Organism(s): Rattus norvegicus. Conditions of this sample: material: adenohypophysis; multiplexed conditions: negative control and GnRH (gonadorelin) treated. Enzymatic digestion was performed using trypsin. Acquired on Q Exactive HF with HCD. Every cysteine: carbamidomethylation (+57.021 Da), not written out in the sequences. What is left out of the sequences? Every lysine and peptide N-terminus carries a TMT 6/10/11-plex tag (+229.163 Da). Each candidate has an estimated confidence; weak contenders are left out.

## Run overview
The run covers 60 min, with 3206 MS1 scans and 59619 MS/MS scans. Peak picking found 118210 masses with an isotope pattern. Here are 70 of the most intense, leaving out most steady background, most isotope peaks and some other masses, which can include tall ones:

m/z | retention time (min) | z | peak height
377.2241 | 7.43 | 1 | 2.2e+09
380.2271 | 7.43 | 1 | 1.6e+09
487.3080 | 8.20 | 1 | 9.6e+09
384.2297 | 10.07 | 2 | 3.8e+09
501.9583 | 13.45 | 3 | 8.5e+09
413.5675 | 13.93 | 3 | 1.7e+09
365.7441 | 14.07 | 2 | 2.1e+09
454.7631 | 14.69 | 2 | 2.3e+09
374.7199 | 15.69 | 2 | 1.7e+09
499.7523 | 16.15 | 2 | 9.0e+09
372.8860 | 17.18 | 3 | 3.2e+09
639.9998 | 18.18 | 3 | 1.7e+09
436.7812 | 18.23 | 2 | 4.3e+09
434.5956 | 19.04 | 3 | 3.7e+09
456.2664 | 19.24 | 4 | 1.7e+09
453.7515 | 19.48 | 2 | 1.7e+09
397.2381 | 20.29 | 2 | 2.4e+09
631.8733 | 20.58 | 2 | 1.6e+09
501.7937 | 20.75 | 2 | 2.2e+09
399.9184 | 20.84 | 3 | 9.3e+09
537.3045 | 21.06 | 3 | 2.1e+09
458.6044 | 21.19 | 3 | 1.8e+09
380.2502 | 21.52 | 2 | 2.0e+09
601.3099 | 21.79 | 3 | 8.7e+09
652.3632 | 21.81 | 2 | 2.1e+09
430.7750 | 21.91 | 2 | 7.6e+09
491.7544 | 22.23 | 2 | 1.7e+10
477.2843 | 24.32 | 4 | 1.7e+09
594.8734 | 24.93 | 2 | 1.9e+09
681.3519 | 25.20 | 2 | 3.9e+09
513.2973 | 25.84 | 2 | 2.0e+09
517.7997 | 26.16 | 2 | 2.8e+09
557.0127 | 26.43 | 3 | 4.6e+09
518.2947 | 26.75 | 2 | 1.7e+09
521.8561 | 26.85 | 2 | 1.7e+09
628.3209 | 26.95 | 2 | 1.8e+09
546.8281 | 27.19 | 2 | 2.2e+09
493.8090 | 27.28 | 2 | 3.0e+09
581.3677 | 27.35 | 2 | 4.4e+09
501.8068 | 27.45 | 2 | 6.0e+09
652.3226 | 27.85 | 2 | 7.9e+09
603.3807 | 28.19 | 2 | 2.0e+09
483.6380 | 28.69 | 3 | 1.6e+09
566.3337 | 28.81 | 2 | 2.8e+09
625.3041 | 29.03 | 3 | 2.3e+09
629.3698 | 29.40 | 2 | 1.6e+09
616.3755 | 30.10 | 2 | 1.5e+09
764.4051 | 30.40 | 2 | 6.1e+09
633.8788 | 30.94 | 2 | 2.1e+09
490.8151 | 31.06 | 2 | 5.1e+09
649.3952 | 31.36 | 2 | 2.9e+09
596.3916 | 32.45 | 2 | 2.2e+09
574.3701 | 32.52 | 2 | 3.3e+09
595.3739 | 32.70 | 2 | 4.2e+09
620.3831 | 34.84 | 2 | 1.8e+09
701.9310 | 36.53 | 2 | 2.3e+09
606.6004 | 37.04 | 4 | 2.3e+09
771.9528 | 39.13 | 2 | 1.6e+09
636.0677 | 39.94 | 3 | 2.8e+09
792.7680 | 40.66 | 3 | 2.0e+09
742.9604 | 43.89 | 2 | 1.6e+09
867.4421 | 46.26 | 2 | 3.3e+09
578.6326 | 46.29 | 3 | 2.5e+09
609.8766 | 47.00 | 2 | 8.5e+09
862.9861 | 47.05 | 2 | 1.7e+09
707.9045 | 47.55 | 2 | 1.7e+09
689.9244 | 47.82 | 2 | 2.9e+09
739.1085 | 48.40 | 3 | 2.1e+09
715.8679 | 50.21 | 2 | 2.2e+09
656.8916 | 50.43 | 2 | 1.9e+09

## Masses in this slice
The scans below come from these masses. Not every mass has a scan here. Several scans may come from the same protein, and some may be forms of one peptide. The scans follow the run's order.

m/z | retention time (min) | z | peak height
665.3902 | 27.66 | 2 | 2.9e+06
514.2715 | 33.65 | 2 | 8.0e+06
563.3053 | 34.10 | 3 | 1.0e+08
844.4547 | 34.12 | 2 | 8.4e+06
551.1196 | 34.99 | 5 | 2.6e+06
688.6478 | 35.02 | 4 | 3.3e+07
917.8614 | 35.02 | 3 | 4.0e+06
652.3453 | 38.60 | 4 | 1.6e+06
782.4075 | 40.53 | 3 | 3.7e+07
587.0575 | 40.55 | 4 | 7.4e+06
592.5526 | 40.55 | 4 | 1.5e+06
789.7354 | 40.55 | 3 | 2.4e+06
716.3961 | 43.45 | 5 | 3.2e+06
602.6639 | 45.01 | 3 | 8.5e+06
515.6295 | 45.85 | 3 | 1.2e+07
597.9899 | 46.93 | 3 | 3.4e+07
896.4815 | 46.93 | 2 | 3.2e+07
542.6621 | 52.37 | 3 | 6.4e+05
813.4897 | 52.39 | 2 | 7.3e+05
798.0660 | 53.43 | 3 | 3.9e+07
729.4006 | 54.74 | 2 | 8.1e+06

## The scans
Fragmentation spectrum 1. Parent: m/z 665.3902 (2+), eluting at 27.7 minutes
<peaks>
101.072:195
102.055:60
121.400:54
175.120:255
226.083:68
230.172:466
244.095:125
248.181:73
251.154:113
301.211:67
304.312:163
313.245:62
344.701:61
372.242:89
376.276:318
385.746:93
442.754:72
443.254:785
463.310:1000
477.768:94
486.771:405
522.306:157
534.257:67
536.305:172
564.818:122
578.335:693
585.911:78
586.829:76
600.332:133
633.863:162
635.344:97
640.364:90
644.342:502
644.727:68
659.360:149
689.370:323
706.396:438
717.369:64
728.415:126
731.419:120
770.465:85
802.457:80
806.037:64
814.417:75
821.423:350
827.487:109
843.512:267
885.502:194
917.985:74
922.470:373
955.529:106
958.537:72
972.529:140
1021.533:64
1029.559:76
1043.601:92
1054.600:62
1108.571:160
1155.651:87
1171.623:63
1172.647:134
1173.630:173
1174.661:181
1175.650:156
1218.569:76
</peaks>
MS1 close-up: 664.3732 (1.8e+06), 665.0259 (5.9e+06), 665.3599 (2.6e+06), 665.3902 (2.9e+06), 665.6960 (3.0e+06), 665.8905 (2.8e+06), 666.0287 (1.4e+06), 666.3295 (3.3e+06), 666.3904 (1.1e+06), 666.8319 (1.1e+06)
Identified fragments: 175.120: y1 | 843.512: y7 | 958.537: y8 | 1029.559: y9 | 301.211: b1 | 372.242: b2 | 728.415: b5 | 827.487: b6 | 955.529: b7 | 1054.600: b8 | 1155.651: b9 | 101.072: immonium Q | 230.172: tag ion
Likeliest peptide: AADLQVQVTR
Probability: 0.90
Close rivals: nothing close
From: Branched-chain-amino-acid aminotransferase, mitochondrial (Bcat2, O35854)

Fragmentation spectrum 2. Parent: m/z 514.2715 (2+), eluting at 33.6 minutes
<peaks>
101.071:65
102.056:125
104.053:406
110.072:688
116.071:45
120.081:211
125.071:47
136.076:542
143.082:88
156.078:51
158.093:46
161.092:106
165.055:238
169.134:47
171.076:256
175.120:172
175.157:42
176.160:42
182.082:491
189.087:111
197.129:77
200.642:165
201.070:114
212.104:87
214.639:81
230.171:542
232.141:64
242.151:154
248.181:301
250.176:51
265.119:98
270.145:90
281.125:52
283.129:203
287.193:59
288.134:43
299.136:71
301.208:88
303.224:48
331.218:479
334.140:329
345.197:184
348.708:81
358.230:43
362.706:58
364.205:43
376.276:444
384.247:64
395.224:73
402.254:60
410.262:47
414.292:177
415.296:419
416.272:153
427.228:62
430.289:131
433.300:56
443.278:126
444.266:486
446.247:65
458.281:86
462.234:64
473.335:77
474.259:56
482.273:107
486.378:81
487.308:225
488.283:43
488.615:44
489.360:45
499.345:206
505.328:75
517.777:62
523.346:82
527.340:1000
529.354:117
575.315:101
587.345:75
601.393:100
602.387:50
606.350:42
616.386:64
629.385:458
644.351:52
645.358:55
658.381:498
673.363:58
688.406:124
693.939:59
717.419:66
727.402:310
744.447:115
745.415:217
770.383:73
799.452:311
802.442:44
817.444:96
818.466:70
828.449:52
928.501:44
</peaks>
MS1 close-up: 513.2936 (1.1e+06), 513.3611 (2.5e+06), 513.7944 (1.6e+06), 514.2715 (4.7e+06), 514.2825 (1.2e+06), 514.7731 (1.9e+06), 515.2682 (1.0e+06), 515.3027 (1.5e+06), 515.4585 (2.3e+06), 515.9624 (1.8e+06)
Identified fragments: 182.082: y1 | 283.129: y2 | 331.218: b1 | 527.340: b3 | 658.381: b4 | 745.415: b5 | 265.119: y2-H2O | 410.262: b2-H2O | 727.402: b5-H2O | 828.449: b6-H2O | 303.224: a1 | 499.345: a3 | 717.419: a5 | 104.053: immonium M | 136.076: immonium Y | 230.171: tag ion
Likeliest peptide: TPVMSTY
Probability: 0.95
Close rivals: nothing close
From: Aminopeptidase (Npepps, F1M9V7)

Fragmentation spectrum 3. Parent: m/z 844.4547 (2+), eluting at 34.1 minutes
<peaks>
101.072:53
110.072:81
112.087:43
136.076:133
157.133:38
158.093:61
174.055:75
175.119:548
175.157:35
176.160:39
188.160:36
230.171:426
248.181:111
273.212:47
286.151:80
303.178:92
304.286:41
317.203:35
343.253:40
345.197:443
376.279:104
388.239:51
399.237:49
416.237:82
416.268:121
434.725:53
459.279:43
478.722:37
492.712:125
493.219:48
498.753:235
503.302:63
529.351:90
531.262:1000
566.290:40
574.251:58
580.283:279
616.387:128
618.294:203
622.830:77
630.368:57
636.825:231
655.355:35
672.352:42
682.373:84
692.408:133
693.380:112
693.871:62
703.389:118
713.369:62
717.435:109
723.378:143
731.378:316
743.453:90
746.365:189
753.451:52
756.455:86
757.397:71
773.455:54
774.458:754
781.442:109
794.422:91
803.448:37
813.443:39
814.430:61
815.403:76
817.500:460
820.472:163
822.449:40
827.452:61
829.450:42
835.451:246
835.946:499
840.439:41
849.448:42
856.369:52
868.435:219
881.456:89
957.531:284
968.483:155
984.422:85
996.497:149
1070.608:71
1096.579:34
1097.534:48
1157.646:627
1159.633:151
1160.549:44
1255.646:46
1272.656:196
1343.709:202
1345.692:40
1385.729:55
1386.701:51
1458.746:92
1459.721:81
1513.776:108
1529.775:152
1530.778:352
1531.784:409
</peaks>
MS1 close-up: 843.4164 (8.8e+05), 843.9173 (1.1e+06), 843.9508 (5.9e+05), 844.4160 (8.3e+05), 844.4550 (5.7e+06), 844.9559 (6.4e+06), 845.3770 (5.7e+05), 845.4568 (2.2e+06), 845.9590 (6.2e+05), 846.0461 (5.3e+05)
Identified fragments: 175.119: y1 | 303.178: y2 | 416.268: y3 | 529.351: y4 | 692.408: y5 | 820.472: y6 | 957.531: y7 | 1070.608: y8 | 1157.646: y9 | 1343.709: y11 | 672.352: y11++ | 345.197: b1 | 416.237: b2 | 531.262: b3 | 618.294: b4 | 731.378: b5 | 868.435: b6 | 434.725: b6++ | 996.497: b7 | 498.753: b7++ | 580.283: b8++ | 1272.656: b9 | 636.825: b9++ | 1385.729: b10 | 1513.776: b11 | 757.397: b11++ | 158.093: y1-NH3 | 286.151: y2-NH3 | 399.237: y3-NH3 | 803.448: y6-NH3 | 1255.646: y10-NH3 | 713.369: b5-H2O | 317.203: a1 | 388.239: a2 | 703.389: a5 | 840.439: a6 | 835.451: p-H2O++ | 835.946: p-NH3++ | 101.072: immonium Q | 110.072: immonium H | 112.087: immonium R-NH3 | 136.076: immonium Y | 230.171: tag ion
Likeliest peptide: DADSIHQYLLQR
Probability: 0.99
Close rivals: nothing close
From: Aminopeptidase (Npepps, F1M9V7)

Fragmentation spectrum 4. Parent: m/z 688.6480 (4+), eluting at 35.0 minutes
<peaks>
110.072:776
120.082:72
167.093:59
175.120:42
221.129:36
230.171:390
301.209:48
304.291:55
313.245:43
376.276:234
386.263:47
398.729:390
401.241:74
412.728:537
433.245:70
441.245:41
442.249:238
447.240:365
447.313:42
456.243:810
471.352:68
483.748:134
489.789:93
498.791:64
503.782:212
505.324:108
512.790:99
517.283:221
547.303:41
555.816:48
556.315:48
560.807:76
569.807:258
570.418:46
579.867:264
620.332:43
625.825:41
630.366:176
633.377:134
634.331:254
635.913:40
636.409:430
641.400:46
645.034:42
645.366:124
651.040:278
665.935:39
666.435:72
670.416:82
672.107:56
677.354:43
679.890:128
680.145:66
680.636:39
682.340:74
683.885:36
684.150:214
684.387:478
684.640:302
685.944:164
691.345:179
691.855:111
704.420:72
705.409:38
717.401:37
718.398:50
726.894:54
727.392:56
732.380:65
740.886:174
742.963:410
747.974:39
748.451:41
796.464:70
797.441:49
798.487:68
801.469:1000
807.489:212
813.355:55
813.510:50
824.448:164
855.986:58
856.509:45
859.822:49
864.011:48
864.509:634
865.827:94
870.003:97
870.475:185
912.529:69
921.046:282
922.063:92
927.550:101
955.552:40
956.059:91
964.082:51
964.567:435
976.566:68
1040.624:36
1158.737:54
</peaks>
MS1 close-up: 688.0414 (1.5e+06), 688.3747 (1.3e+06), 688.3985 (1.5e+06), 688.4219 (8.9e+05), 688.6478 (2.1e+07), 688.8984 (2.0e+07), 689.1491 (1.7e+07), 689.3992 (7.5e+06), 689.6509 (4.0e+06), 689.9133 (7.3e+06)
Identified fragments: 376.276: y1 | 505.324: y2 | 633.377: y3 | 704.420: y4 | 801.469: y5 | 401.241: y5++ | 1158.737: y6 | 579.867: y6++ | 636.409: y7++ | 685.944: y8++ | 742.963: y9++ | 807.489: y10++ | 864.509: y11++ | 921.046: y12++ | 964.567: y13++ | 301.209: b1 | 517.283: b3 | 630.366: b4 | 824.448: b6 | 412.728: b6++ | 456.243: b7++ | 512.790: b8++ | 569.807: b9++ | 634.331: b10++ | 691.345: b11++ | 740.886: b12++ | 651.040: b14+++ | 798.487: y10-H2O++ | 855.986: y11-NH3++ | 912.529: y12-NH3++ | 955.552: y13-H2O++ | 956.059: y13-NH3++ | 447.240: b7-H2O++ | 503.782: b8-H2O++ | 560.807: b9-H2O++ | 625.825: b10-NH3++ | 682.340: b11-H2O++ | 732.380: b12-NH3++ | 684.150: p-H2O++++ | 684.387: p-NH3++++ | 471.352: LK internal | 570.418: VLK internal | 110.072: immonium H | 230.171: tag ion | 684.640: p-NH3++++ isotope
Likeliest peptide: ASELGHSLNENVLKPAQEK
Probability: 0.99
Close rivals: nothing close
From: ADP-ribosylation factor GTPase-activating protein 1 (Arfgap1, Q62848)

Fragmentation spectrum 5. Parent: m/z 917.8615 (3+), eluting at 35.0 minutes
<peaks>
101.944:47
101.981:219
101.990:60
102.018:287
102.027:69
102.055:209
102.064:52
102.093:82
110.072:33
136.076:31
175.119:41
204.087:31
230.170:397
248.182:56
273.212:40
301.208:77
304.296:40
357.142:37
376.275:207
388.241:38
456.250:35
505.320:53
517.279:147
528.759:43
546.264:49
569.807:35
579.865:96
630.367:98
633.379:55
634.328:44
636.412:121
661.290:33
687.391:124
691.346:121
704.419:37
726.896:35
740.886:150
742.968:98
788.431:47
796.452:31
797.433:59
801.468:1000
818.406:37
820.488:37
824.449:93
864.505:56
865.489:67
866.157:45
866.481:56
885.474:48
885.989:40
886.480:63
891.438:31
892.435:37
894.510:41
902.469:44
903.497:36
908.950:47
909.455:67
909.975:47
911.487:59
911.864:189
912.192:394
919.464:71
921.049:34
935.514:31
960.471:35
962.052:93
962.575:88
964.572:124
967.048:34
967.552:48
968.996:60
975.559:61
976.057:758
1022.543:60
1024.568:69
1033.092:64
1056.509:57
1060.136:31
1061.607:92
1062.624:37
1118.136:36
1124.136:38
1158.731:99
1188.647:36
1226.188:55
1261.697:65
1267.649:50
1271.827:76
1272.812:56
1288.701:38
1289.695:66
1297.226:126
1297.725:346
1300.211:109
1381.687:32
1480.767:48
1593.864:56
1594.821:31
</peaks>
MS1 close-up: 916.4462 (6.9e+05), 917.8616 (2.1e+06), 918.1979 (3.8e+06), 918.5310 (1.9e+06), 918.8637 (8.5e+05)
Same neutral mass as scan 4, in a different charge state and at about the same time. Recurring here: that scan's y5, y6, y6++, y7++, y9++, y11++, y12++ and y13++.
Identified fragments: 376.275: y1 | 505.320: y2 | 633.379: y3 | 704.419: y4 | 801.468: y5 | 1158.731: y6 | 579.865: y6++ | 1271.827: y7 | 636.412: y7++ | 742.968: y9++ | 864.505: y11++ | 921.049: y12++ | 964.572: y13++ | 1033.092: y14++ | 1061.607: y15++ | 1118.136: y16++ | 1226.188: y18++ | 301.208: b1 | 388.241: b2 | 517.279: b3 | 630.367: b4 | 687.391: b5 | 824.449: b6 | 911.487: b7 | 456.250: b7++ | 1024.568: b8 | 569.807: b9++ | 1267.649: b10 | 634.328: b10++ | 1381.687: b11 | 691.346: b11++ | 1480.767: b12 | 740.886: b12++ | 1593.864: b13 | 797.433: b13++ | 976.057: b14++ | 1124.136: b17++ | 1188.647: b18++ | 788.431: b13-H2O++ | 967.048: b14-H2O++ | 967.552: b14-NH3++ | 273.212: a1 | 796.452: a6 | 911.864: p-H2O+++ | 912.192: p-NH3+++ | 102.055: immonium E | 110.072: immonium H | 230.170: tag ion
Likeliest peptide: ASELGHSLNENVLKPAQEK
Probability: 0.99
Close rivals: nothing close
From: ADP-ribosylation factor GTPase-activating protein 1 (Arfgap1, Q62848)

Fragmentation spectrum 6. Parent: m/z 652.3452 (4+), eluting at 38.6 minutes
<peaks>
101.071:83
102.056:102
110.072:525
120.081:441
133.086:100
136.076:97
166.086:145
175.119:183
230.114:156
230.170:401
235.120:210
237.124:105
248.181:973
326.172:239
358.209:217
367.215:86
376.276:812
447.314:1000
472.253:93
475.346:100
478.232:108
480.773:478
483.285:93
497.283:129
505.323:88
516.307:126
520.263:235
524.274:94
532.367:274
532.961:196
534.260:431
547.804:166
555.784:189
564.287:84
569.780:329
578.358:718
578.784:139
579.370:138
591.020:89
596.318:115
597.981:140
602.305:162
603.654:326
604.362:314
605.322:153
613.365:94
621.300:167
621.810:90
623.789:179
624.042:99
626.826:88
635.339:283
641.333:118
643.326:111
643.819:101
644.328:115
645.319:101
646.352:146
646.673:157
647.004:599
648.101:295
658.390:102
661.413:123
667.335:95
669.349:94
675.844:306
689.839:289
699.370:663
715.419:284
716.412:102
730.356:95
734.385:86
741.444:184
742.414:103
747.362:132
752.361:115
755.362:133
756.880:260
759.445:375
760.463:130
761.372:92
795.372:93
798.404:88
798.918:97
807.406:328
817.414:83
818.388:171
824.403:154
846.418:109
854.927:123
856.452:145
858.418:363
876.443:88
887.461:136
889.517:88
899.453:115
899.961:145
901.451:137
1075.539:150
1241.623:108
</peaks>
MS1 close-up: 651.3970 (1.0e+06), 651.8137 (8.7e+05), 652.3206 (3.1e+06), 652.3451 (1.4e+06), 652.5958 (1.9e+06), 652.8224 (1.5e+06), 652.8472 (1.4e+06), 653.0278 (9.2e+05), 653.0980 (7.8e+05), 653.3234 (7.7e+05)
Identified fragments: 175.119: y1 | 480.773: y8++ | 635.339: y11++ | 699.370: y13++ | 756.880: y14++ | 807.406: y15++ | 759.445: b5 | 497.283: b7++ | 547.804: b8++ | 605.322: b9++ | 669.349: b11++ | 626.826: y11-NH3++ | 798.404: y15-H2O++ | 596.318: b9-H2O++ | 101.071: immonium Q | 110.072: immonium H | 120.081: immonium F | 230.170: tag ion
Likeliest peptide: DLLSTPHTN(+0.98)GAPPDSGFLRPQR
Probability: 0.90
Close rivals: nothing close
From: SET binding factor 1 (Sbf1, M0RAP5)

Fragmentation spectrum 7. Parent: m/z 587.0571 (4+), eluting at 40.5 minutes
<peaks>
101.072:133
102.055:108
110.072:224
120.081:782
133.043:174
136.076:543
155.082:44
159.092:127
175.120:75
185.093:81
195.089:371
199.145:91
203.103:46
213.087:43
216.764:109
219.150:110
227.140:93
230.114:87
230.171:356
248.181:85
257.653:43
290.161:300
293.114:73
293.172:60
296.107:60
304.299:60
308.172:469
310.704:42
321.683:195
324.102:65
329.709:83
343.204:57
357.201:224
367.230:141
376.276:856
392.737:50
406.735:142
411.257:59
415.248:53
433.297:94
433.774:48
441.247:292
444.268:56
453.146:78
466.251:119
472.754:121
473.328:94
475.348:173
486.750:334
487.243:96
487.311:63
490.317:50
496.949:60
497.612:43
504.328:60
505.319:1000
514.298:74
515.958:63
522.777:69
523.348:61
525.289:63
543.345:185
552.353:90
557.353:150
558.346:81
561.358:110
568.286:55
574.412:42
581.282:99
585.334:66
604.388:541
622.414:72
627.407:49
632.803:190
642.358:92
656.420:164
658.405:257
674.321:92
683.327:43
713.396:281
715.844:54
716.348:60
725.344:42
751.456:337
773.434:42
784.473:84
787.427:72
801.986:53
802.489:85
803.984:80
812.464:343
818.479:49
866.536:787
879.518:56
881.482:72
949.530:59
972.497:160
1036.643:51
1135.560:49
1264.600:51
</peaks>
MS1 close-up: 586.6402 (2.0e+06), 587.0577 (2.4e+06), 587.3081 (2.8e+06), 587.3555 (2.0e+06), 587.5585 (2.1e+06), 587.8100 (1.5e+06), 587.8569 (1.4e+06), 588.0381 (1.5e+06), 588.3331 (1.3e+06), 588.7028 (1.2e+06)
Identified fragments: 376.276: y1 | 505.319: y2 | 604.388: y3 | 751.456: y4 | 879.518: y5 | 367.230: b1 | 514.298: b2 | 257.653: b2++ | 585.334: b3 | 293.172: b3++ | 642.358: b4 | 321.683: b4++ | 713.396: b5 | 357.201: b5++ | 812.464: b6 | 406.735: b6++ | 972.497: b7 | 486.750: b7++ | 1135.560: b8 | 568.286: b8++ | 1264.600: b9 | 632.803: b9++ | 683.327: b10++ | 487.311: y2-H2O | 674.321: b10-H2O++ | 784.473: a6 | 185.093: TT-H2O internal | 203.103: TT internal | 230.114: TQ internal | 293.114: YE internal | 296.107: CY-CO internal | 324.102: CY internal | 453.146: CYE internal | 101.072: immonium Q | 102.055: immonium E | 110.072: immonium H | 120.081: immonium F | 133.043: immonium C(cam) | 136.076: immonium Y | 230.171: tag ion
Likeliest peptide: HFAGAVCYETTQFVEK
Probability: 0.99
Close rivals: nothing close
From: Unconventional myosin-VI (Myo6, A0A8I6ACM8)

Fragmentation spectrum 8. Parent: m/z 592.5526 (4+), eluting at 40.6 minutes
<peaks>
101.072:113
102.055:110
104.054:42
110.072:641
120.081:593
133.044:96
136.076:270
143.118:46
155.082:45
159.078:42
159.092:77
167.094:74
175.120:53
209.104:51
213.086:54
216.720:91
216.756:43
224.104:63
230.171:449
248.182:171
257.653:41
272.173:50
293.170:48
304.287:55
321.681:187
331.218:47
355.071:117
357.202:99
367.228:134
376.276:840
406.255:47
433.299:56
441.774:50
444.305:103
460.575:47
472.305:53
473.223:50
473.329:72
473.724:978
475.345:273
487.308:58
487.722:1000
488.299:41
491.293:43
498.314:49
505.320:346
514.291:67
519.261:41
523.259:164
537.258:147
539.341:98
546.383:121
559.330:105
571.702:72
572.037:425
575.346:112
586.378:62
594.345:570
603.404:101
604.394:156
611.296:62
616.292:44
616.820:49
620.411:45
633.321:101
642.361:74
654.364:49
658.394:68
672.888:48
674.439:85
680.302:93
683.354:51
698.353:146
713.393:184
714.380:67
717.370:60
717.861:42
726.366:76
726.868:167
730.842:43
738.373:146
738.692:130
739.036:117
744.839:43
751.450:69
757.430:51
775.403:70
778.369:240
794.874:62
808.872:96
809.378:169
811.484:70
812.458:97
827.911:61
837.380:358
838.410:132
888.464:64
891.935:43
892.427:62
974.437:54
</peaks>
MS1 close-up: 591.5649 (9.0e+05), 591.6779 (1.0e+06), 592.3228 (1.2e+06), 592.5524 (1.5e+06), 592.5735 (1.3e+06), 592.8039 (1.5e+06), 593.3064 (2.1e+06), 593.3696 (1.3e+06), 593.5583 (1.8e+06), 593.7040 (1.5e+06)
Relative to scan 7, the neutral mass is about 21.98 Da heavier. The peaks in common include that scan's b4++, b5, b5++, b6, y1, y2, y3 and y4.
Identified fragments: 376.276: y1 | 505.320: y2 | 604.394: y3 | 751.450: y4 | 616.820: y8++ | 698.353: y9++ | 778.369: y10++ | 827.911: y11++ | 891.935: y13++ | 367.228: b1 | 514.291: b2 | 257.653: b2++ | 293.170: b3++ | 642.361: b4 | 321.681: b4++ | 713.393: b5 | 357.202: b5++ | 812.458: b6 | 744.839: b11++ | 808.872: b12++ | 487.308: y2-H2O | 488.299: y2-NH3 | 586.378: y3-H2O | 101.072: immonium Q | 102.055: immonium E | 110.072: immonium H | 120.081: immonium F | 133.044: immonium C(cam) | 136.076: immonium Y | 230.171: tag ion | 809.378: b12++ isotope
Likeliest peptide: HFAGAVCYETTQFVEK with a sodium ion in place of a proton (+21.982 Da) (unlocalised)
Probability: 0.90
Close rivals: nothing close
From: Unconventional myosin-VI (Myo6, A0A8I6ACM8)

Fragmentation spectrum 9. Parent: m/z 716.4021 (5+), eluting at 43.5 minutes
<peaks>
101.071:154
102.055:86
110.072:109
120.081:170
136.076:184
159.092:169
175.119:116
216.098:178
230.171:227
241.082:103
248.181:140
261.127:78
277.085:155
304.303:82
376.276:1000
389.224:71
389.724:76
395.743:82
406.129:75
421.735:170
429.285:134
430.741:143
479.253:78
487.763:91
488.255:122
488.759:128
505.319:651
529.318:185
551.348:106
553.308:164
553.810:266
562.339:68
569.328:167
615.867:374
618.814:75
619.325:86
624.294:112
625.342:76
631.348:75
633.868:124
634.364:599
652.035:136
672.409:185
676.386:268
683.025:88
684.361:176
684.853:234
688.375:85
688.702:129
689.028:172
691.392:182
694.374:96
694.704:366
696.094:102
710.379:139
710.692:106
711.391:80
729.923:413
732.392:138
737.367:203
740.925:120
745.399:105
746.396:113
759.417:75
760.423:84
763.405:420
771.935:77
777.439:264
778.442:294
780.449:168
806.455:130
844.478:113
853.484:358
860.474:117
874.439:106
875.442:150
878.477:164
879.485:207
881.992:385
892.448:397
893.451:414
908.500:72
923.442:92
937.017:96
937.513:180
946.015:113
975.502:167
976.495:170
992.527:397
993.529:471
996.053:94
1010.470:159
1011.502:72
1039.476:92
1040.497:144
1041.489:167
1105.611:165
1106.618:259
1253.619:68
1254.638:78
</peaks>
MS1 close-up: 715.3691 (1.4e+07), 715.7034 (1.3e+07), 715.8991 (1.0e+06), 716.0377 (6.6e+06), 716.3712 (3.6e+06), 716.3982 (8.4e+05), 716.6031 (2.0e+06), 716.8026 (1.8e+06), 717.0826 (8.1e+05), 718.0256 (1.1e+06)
Identified fragments: 376.276: y1 | 505.319: y2 | 780.449: y4 | 691.392: y7++ | 740.925: y8++ | 853.484: y10++ | 569.328: y10+++ | 881.992: y11++ | 946.015: y12++ | 429.285: b4++ | 551.348: b6++ | 615.867: b7++ | 672.409: b8++ | 729.923: b9++ | 844.478: b11++ | 908.500: b12++ | 937.017: b13++ | 937.513: y12-NH3++ | 771.935: b10-NH3++ | 101.071: immonium Q | 102.055: immonium E | 120.081: immonium F | 230.171: tag ion
Likeliest peptide: KVGNPFELDTQQGPQVDKEQFEK
Probability: 0.99
Close rivals: nothing close
From: Aldehyde dehydrogenase X, mitochondrial (Aldh1b1, Q66HF8)

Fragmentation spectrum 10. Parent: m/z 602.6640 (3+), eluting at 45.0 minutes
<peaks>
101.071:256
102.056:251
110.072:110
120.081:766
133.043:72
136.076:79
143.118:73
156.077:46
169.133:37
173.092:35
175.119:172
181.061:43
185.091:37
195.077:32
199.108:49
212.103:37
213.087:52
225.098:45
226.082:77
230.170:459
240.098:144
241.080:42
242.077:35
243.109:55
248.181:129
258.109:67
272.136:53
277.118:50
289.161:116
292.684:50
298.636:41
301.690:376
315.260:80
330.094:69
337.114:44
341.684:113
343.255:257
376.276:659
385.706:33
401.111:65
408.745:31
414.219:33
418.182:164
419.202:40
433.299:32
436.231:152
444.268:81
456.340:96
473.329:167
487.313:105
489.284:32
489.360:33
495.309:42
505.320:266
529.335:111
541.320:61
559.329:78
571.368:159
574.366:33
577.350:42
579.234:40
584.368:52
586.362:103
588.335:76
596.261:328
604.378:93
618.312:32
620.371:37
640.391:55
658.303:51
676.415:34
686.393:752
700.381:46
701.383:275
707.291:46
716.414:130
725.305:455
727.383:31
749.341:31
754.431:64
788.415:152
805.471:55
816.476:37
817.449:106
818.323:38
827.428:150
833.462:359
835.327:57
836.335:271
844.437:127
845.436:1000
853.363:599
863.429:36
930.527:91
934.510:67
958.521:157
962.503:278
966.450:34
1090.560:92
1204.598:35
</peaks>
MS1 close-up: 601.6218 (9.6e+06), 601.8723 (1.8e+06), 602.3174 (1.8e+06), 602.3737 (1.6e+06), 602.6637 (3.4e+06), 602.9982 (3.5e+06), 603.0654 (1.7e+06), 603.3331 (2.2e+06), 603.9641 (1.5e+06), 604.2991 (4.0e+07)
Identified fragments: 376.276: y1 | 505.320: y2 | 301.690: y3++ | 716.414: y4 | 618.312: y8++ | 343.255: b1 | 456.340: b2 | 571.368: b3 | 686.393: b4 | 833.462: b5 | 962.503: b6 | 1090.560: b7 | 1204.598: b8 | 487.313: y2-H2O | 292.684: y3-H2O++ | 315.260: a1 | 805.471: a5 | 934.510: a6 | 101.071: immonium Q | 102.056: immonium E | 120.081: immonium F | 230.170: tag ion
Likeliest peptide: LLDDFEQNPEK
Probability: 0.99
Close rivals: nothing close
From: Zinc finger FYVE domain-containing protein 16 (Zfyve16, D4ADF6)

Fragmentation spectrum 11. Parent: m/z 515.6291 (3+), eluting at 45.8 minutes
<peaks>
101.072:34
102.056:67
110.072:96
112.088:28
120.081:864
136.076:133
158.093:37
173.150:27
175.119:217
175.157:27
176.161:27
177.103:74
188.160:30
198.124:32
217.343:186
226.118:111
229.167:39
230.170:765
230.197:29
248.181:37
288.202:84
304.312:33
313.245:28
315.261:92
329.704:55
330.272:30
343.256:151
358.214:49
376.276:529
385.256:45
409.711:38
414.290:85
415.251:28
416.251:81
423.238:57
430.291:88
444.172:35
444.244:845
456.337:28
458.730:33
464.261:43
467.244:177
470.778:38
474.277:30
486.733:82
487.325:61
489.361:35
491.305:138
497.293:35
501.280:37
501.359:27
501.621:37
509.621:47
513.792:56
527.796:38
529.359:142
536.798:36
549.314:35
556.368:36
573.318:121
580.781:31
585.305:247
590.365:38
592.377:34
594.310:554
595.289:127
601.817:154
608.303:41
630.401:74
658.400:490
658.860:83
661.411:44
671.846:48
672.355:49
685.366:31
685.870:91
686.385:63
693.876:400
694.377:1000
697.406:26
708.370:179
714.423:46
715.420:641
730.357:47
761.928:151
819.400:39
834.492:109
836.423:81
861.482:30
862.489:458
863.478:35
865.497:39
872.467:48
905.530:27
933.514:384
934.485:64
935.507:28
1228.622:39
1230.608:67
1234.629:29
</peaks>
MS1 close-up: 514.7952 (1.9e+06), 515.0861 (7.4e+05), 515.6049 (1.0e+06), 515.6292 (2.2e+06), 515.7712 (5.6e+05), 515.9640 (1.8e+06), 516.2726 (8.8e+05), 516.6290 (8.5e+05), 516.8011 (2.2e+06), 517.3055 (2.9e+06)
Identified fragments: 376.276: y1 | 444.244: y6++ | 601.817: y9++ | 343.256: b1 | 430.291: b2 | 529.359: b3 | 658.400: b4 | 715.420: b5 | 862.489: b6 | 933.514: b7 | 697.406: b5-H2O | 315.261: a1 | 501.359: a3 | 630.401: a4 | 834.492: a6 | 905.530: a7 | 509.621: p-H2O+++ | 102.056: immonium E | 120.081: immonium F | 230.170: tag ion
Likeliest peptide: LSVEGFAVDK, carrying a sodium ion in place of a proton (+21.982 Da) at an undetermined site
Probability: 0.90
Close rivals: nothing close
From: Aminopeptidase (Npepps, F1M9V7)

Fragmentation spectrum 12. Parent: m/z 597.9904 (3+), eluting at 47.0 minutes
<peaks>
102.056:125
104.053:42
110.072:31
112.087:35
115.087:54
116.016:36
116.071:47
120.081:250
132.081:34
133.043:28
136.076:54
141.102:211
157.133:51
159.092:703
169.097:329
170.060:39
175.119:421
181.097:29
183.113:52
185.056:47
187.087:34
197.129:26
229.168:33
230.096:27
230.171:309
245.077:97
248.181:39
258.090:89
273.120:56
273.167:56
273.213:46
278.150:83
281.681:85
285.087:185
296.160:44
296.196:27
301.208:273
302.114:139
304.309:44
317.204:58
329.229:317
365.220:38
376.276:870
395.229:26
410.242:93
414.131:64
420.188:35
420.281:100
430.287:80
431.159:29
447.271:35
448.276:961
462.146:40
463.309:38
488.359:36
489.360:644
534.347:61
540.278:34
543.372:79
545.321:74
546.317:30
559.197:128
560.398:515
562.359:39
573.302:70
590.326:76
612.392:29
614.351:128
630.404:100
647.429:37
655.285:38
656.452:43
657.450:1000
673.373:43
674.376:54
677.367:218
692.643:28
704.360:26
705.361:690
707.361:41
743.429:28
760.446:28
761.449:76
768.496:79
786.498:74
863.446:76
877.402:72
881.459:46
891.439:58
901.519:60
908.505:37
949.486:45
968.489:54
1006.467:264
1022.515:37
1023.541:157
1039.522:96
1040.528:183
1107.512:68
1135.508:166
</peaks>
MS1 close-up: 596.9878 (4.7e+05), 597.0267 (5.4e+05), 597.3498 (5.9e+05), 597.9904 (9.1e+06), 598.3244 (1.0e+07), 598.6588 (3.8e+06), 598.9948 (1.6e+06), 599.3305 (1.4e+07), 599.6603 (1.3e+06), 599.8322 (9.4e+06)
Identified fragments: 376.276: y1 | 489.360: y2 | 560.398: y3 | 657.450: y4 | 329.229: y4++ | 786.498: y5 | 901.519: y6 | 301.208: b1 | 448.276: b2 | 705.361: b4 | 891.439: b5 | 1006.467: b6 | 1135.508: b7 | 543.372: y3-NH3 | 273.213: a1 | 420.281: a2 | 677.367: a4 | 863.446: a5 | 1107.512: a7 | 141.102: PA-CO internal | 169.097: PA internal | 230.096: PC-CO internal | 245.077: DE internal | 258.090: PC internal | 302.114: WD internal | 431.159: WDE internal | 462.146: CWD internal | 559.197: PCWD internal | 102.056: immonium E | 120.081: immonium F | 133.043: immonium C(cam) | 159.092: immonium W | 230.171: tag ion
Likeliest peptide: AFPCWDEPAIK
Probability: 0.99
Close rivals: nothing close
From: Aminopeptidase (Npepps, F1M9V7)

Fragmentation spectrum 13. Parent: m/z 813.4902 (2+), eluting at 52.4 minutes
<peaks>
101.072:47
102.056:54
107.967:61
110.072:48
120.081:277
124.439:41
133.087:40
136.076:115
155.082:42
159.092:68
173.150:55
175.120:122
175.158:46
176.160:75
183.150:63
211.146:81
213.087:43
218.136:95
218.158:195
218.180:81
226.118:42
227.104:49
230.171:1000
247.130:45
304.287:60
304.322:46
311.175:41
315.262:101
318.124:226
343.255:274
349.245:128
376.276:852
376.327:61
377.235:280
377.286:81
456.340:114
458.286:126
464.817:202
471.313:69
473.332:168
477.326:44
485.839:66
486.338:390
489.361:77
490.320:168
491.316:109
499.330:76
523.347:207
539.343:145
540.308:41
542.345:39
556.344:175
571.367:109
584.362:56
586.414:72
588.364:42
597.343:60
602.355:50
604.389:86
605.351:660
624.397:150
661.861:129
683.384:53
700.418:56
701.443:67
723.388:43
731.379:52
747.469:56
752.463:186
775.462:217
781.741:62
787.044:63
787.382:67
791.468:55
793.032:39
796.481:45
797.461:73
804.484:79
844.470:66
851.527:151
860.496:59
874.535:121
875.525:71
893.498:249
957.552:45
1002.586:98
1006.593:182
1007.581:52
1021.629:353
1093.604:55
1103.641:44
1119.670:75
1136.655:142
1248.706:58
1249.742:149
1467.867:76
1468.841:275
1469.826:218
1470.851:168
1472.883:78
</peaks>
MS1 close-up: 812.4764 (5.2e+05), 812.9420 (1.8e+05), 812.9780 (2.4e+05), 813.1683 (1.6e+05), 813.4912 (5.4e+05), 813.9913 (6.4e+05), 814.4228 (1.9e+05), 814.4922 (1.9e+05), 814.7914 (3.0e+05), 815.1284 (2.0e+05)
Identified fragments: 376.276: y1 | 523.347: y2 | 624.397: y3 | 752.463: y4 | 851.527: y5 | 1021.629: y7 | 1136.655: y8 | 1249.742: y9 | 377.235: b1 | 490.320: b2 | 605.351: b3 | 775.462: b5 | 874.535: b6 | 1002.586: b7 | 1103.641: b8 | 349.245: a1 | 747.469: a5 | 804.484: p-H2O++ | 101.072: immonium Q | 120.081: immonium F | 230.171: tag ion
Likeliest peptide: FLDGLVQTFK
Probability: 0.99
Close rivals: nothing close
From: protein-tyrosine-phosphatase (Ptpn3, A0ABK0L0K4)

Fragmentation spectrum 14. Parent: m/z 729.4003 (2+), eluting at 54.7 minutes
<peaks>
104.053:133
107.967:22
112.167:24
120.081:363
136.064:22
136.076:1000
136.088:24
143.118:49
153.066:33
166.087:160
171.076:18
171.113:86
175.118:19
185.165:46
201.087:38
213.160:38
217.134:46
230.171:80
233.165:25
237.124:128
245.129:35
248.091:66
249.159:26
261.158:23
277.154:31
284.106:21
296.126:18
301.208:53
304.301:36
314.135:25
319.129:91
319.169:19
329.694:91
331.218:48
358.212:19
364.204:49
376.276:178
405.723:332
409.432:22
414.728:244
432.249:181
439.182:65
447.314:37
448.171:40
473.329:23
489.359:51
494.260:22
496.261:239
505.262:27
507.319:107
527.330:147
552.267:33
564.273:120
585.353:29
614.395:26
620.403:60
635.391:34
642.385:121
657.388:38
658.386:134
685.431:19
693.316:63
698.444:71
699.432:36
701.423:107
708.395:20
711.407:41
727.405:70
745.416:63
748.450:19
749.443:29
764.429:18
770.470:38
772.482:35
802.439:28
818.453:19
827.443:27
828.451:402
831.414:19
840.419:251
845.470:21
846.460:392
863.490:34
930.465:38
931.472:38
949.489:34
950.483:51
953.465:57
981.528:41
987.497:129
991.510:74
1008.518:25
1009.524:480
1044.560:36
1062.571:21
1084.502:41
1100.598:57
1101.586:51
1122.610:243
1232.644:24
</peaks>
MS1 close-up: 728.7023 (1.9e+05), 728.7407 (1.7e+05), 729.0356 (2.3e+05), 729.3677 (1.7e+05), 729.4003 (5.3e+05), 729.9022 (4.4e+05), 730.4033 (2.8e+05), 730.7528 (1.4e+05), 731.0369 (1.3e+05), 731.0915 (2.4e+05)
Relative to scan 2, the neutral mass is about 430.26 Da heavier. The peaks in common include that scan's b1, b4 and b5.
Identified fragments: 166.087: y1 | 237.124: y2 | 331.218: b1 | 658.386: b4 | 745.416: b5 | 846.460: b6 | 1009.524: b7 | 1122.610: b8 | 727.405: b5-H2O | 828.451: b6-H2O | 991.510: b7-H2O | 981.528: a7 | 143.118: VA-CO internal | 171.113: VA internal | 185.165: LV-CO internal | 213.160: LV internal | 249.159: YL-CO internal | 277.154: YL internal | 104.053: immonium M | 120.081: immonium F | 136.076: immonium Y | 230.171: tag ion
Likeliest peptide: TPVMSTYLVAF
Probability: 0.99
Close rivals: nothing close
From: Aminopeptidase (Npepps, F1M9V7)

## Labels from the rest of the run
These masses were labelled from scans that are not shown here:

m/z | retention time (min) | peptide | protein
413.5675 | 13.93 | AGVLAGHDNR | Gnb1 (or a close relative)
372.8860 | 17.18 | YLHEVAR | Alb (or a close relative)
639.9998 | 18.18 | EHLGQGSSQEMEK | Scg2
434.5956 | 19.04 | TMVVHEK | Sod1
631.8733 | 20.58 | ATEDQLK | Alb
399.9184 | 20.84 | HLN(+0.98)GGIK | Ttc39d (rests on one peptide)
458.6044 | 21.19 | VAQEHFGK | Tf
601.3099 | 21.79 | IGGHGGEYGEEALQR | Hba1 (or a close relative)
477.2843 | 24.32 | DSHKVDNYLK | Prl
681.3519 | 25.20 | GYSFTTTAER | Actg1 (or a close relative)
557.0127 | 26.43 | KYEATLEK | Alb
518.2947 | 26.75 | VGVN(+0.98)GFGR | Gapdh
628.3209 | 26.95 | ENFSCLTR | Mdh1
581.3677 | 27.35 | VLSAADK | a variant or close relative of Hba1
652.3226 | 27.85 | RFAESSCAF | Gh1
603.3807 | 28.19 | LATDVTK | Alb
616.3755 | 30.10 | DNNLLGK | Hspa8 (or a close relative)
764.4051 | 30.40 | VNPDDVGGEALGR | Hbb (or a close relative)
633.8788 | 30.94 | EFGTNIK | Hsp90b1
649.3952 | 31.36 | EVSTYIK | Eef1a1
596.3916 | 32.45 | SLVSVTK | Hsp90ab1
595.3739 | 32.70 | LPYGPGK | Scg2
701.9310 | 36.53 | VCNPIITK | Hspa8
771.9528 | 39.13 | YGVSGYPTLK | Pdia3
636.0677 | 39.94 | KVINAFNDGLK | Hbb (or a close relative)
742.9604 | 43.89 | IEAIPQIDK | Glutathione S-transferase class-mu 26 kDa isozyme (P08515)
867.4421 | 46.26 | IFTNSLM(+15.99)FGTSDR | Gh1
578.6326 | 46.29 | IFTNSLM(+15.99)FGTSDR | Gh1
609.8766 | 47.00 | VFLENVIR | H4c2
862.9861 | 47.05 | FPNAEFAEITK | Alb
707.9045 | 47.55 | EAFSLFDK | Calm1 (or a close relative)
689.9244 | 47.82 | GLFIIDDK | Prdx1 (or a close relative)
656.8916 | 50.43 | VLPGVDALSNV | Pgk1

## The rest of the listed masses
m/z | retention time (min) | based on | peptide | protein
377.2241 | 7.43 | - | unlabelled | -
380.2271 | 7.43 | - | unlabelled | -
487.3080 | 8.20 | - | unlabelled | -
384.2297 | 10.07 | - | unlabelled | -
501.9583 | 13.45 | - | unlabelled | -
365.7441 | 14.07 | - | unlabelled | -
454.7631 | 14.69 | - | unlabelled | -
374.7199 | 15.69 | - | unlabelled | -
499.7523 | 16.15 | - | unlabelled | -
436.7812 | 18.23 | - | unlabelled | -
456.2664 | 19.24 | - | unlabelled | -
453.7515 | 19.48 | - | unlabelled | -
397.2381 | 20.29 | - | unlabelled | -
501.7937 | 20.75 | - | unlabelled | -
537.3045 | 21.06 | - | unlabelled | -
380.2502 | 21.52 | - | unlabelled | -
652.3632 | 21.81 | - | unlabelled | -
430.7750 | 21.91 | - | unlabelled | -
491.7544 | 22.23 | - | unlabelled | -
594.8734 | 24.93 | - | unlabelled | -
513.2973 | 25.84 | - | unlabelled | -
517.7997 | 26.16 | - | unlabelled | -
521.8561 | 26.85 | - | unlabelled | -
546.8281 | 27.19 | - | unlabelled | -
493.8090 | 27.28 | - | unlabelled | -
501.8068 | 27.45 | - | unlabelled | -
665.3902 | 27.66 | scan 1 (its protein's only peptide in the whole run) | AADLQVQVTR | Bcat2 (rests on one peptide)
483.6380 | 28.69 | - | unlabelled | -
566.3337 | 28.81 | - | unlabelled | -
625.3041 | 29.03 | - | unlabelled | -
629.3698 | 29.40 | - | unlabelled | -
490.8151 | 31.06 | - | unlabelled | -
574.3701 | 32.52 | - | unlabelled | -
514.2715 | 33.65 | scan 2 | TPVMSTY | Npepps
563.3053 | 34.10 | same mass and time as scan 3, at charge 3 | DADSIHQYLLQR | Npepps
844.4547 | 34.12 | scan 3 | DADSIHQYLLQR | Npepps
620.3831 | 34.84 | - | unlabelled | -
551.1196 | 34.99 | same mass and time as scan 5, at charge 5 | ASELGHSLNENVLKPAQEK | Arfgap1
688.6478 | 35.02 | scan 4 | ASELGHSLNENVLKPAQEK | Arfgap1
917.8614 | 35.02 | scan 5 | ASELGHSLNENVLKPAQEK | Arfgap1
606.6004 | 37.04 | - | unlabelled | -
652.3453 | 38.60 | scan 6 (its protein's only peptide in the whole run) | DLLSTPHTN(+0.98)GAPPDSGFLRPQR | Sbf1 (rests on one peptide)
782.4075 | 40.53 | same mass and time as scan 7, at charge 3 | HFAGAVCYETTQFVEK | Myo6
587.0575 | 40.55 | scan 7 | HFAGAVCYETTQFVEK | Myo6
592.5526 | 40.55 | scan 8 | HFAGAVCYETTQFVEK + a sodium ion in place of a proton (+21.982 Da) (site open) | Myo6
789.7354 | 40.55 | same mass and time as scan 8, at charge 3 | HFAGAVCYETTQFVEK, carrying a sodium ion in place of a proton (+21.982 Da) at an undetermined site | Myo6
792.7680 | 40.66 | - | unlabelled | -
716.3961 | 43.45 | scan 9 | KVGNPFELDTQQGPQVDKEQFEK | Aldh1b1
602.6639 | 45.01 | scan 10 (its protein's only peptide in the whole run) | LLDDFEQNPEK | Zfyve16 (rests on one peptide)
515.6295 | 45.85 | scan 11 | LSVEGFAVDK with a sodium ion in place of a proton (+21.982 Da) (unlocalised) | Npepps
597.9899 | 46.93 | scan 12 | AFPCWDEPAIK | Npepps
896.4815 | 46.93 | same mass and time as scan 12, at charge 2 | AFPCWDEPAIK | Npepps
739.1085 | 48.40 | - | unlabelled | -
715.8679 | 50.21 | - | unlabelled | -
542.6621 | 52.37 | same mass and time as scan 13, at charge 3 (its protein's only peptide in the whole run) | FLDGLVQTFK | Ptpn3 (rests on one peptide)
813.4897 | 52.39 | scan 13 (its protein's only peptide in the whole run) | FLDGLVQTFK | Ptpn3 (rests on one peptide)
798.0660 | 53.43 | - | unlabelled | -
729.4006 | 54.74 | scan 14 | TPVMSTYLVAF | Npepps

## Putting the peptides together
- Scans 2, 3, 11, 12 and 14: 5 peptides of Aminopeptidase (Npepps, F1M9V7). These scans cover residues 188-198, 239-249, 855-864 and 902-913 of its 920 residues.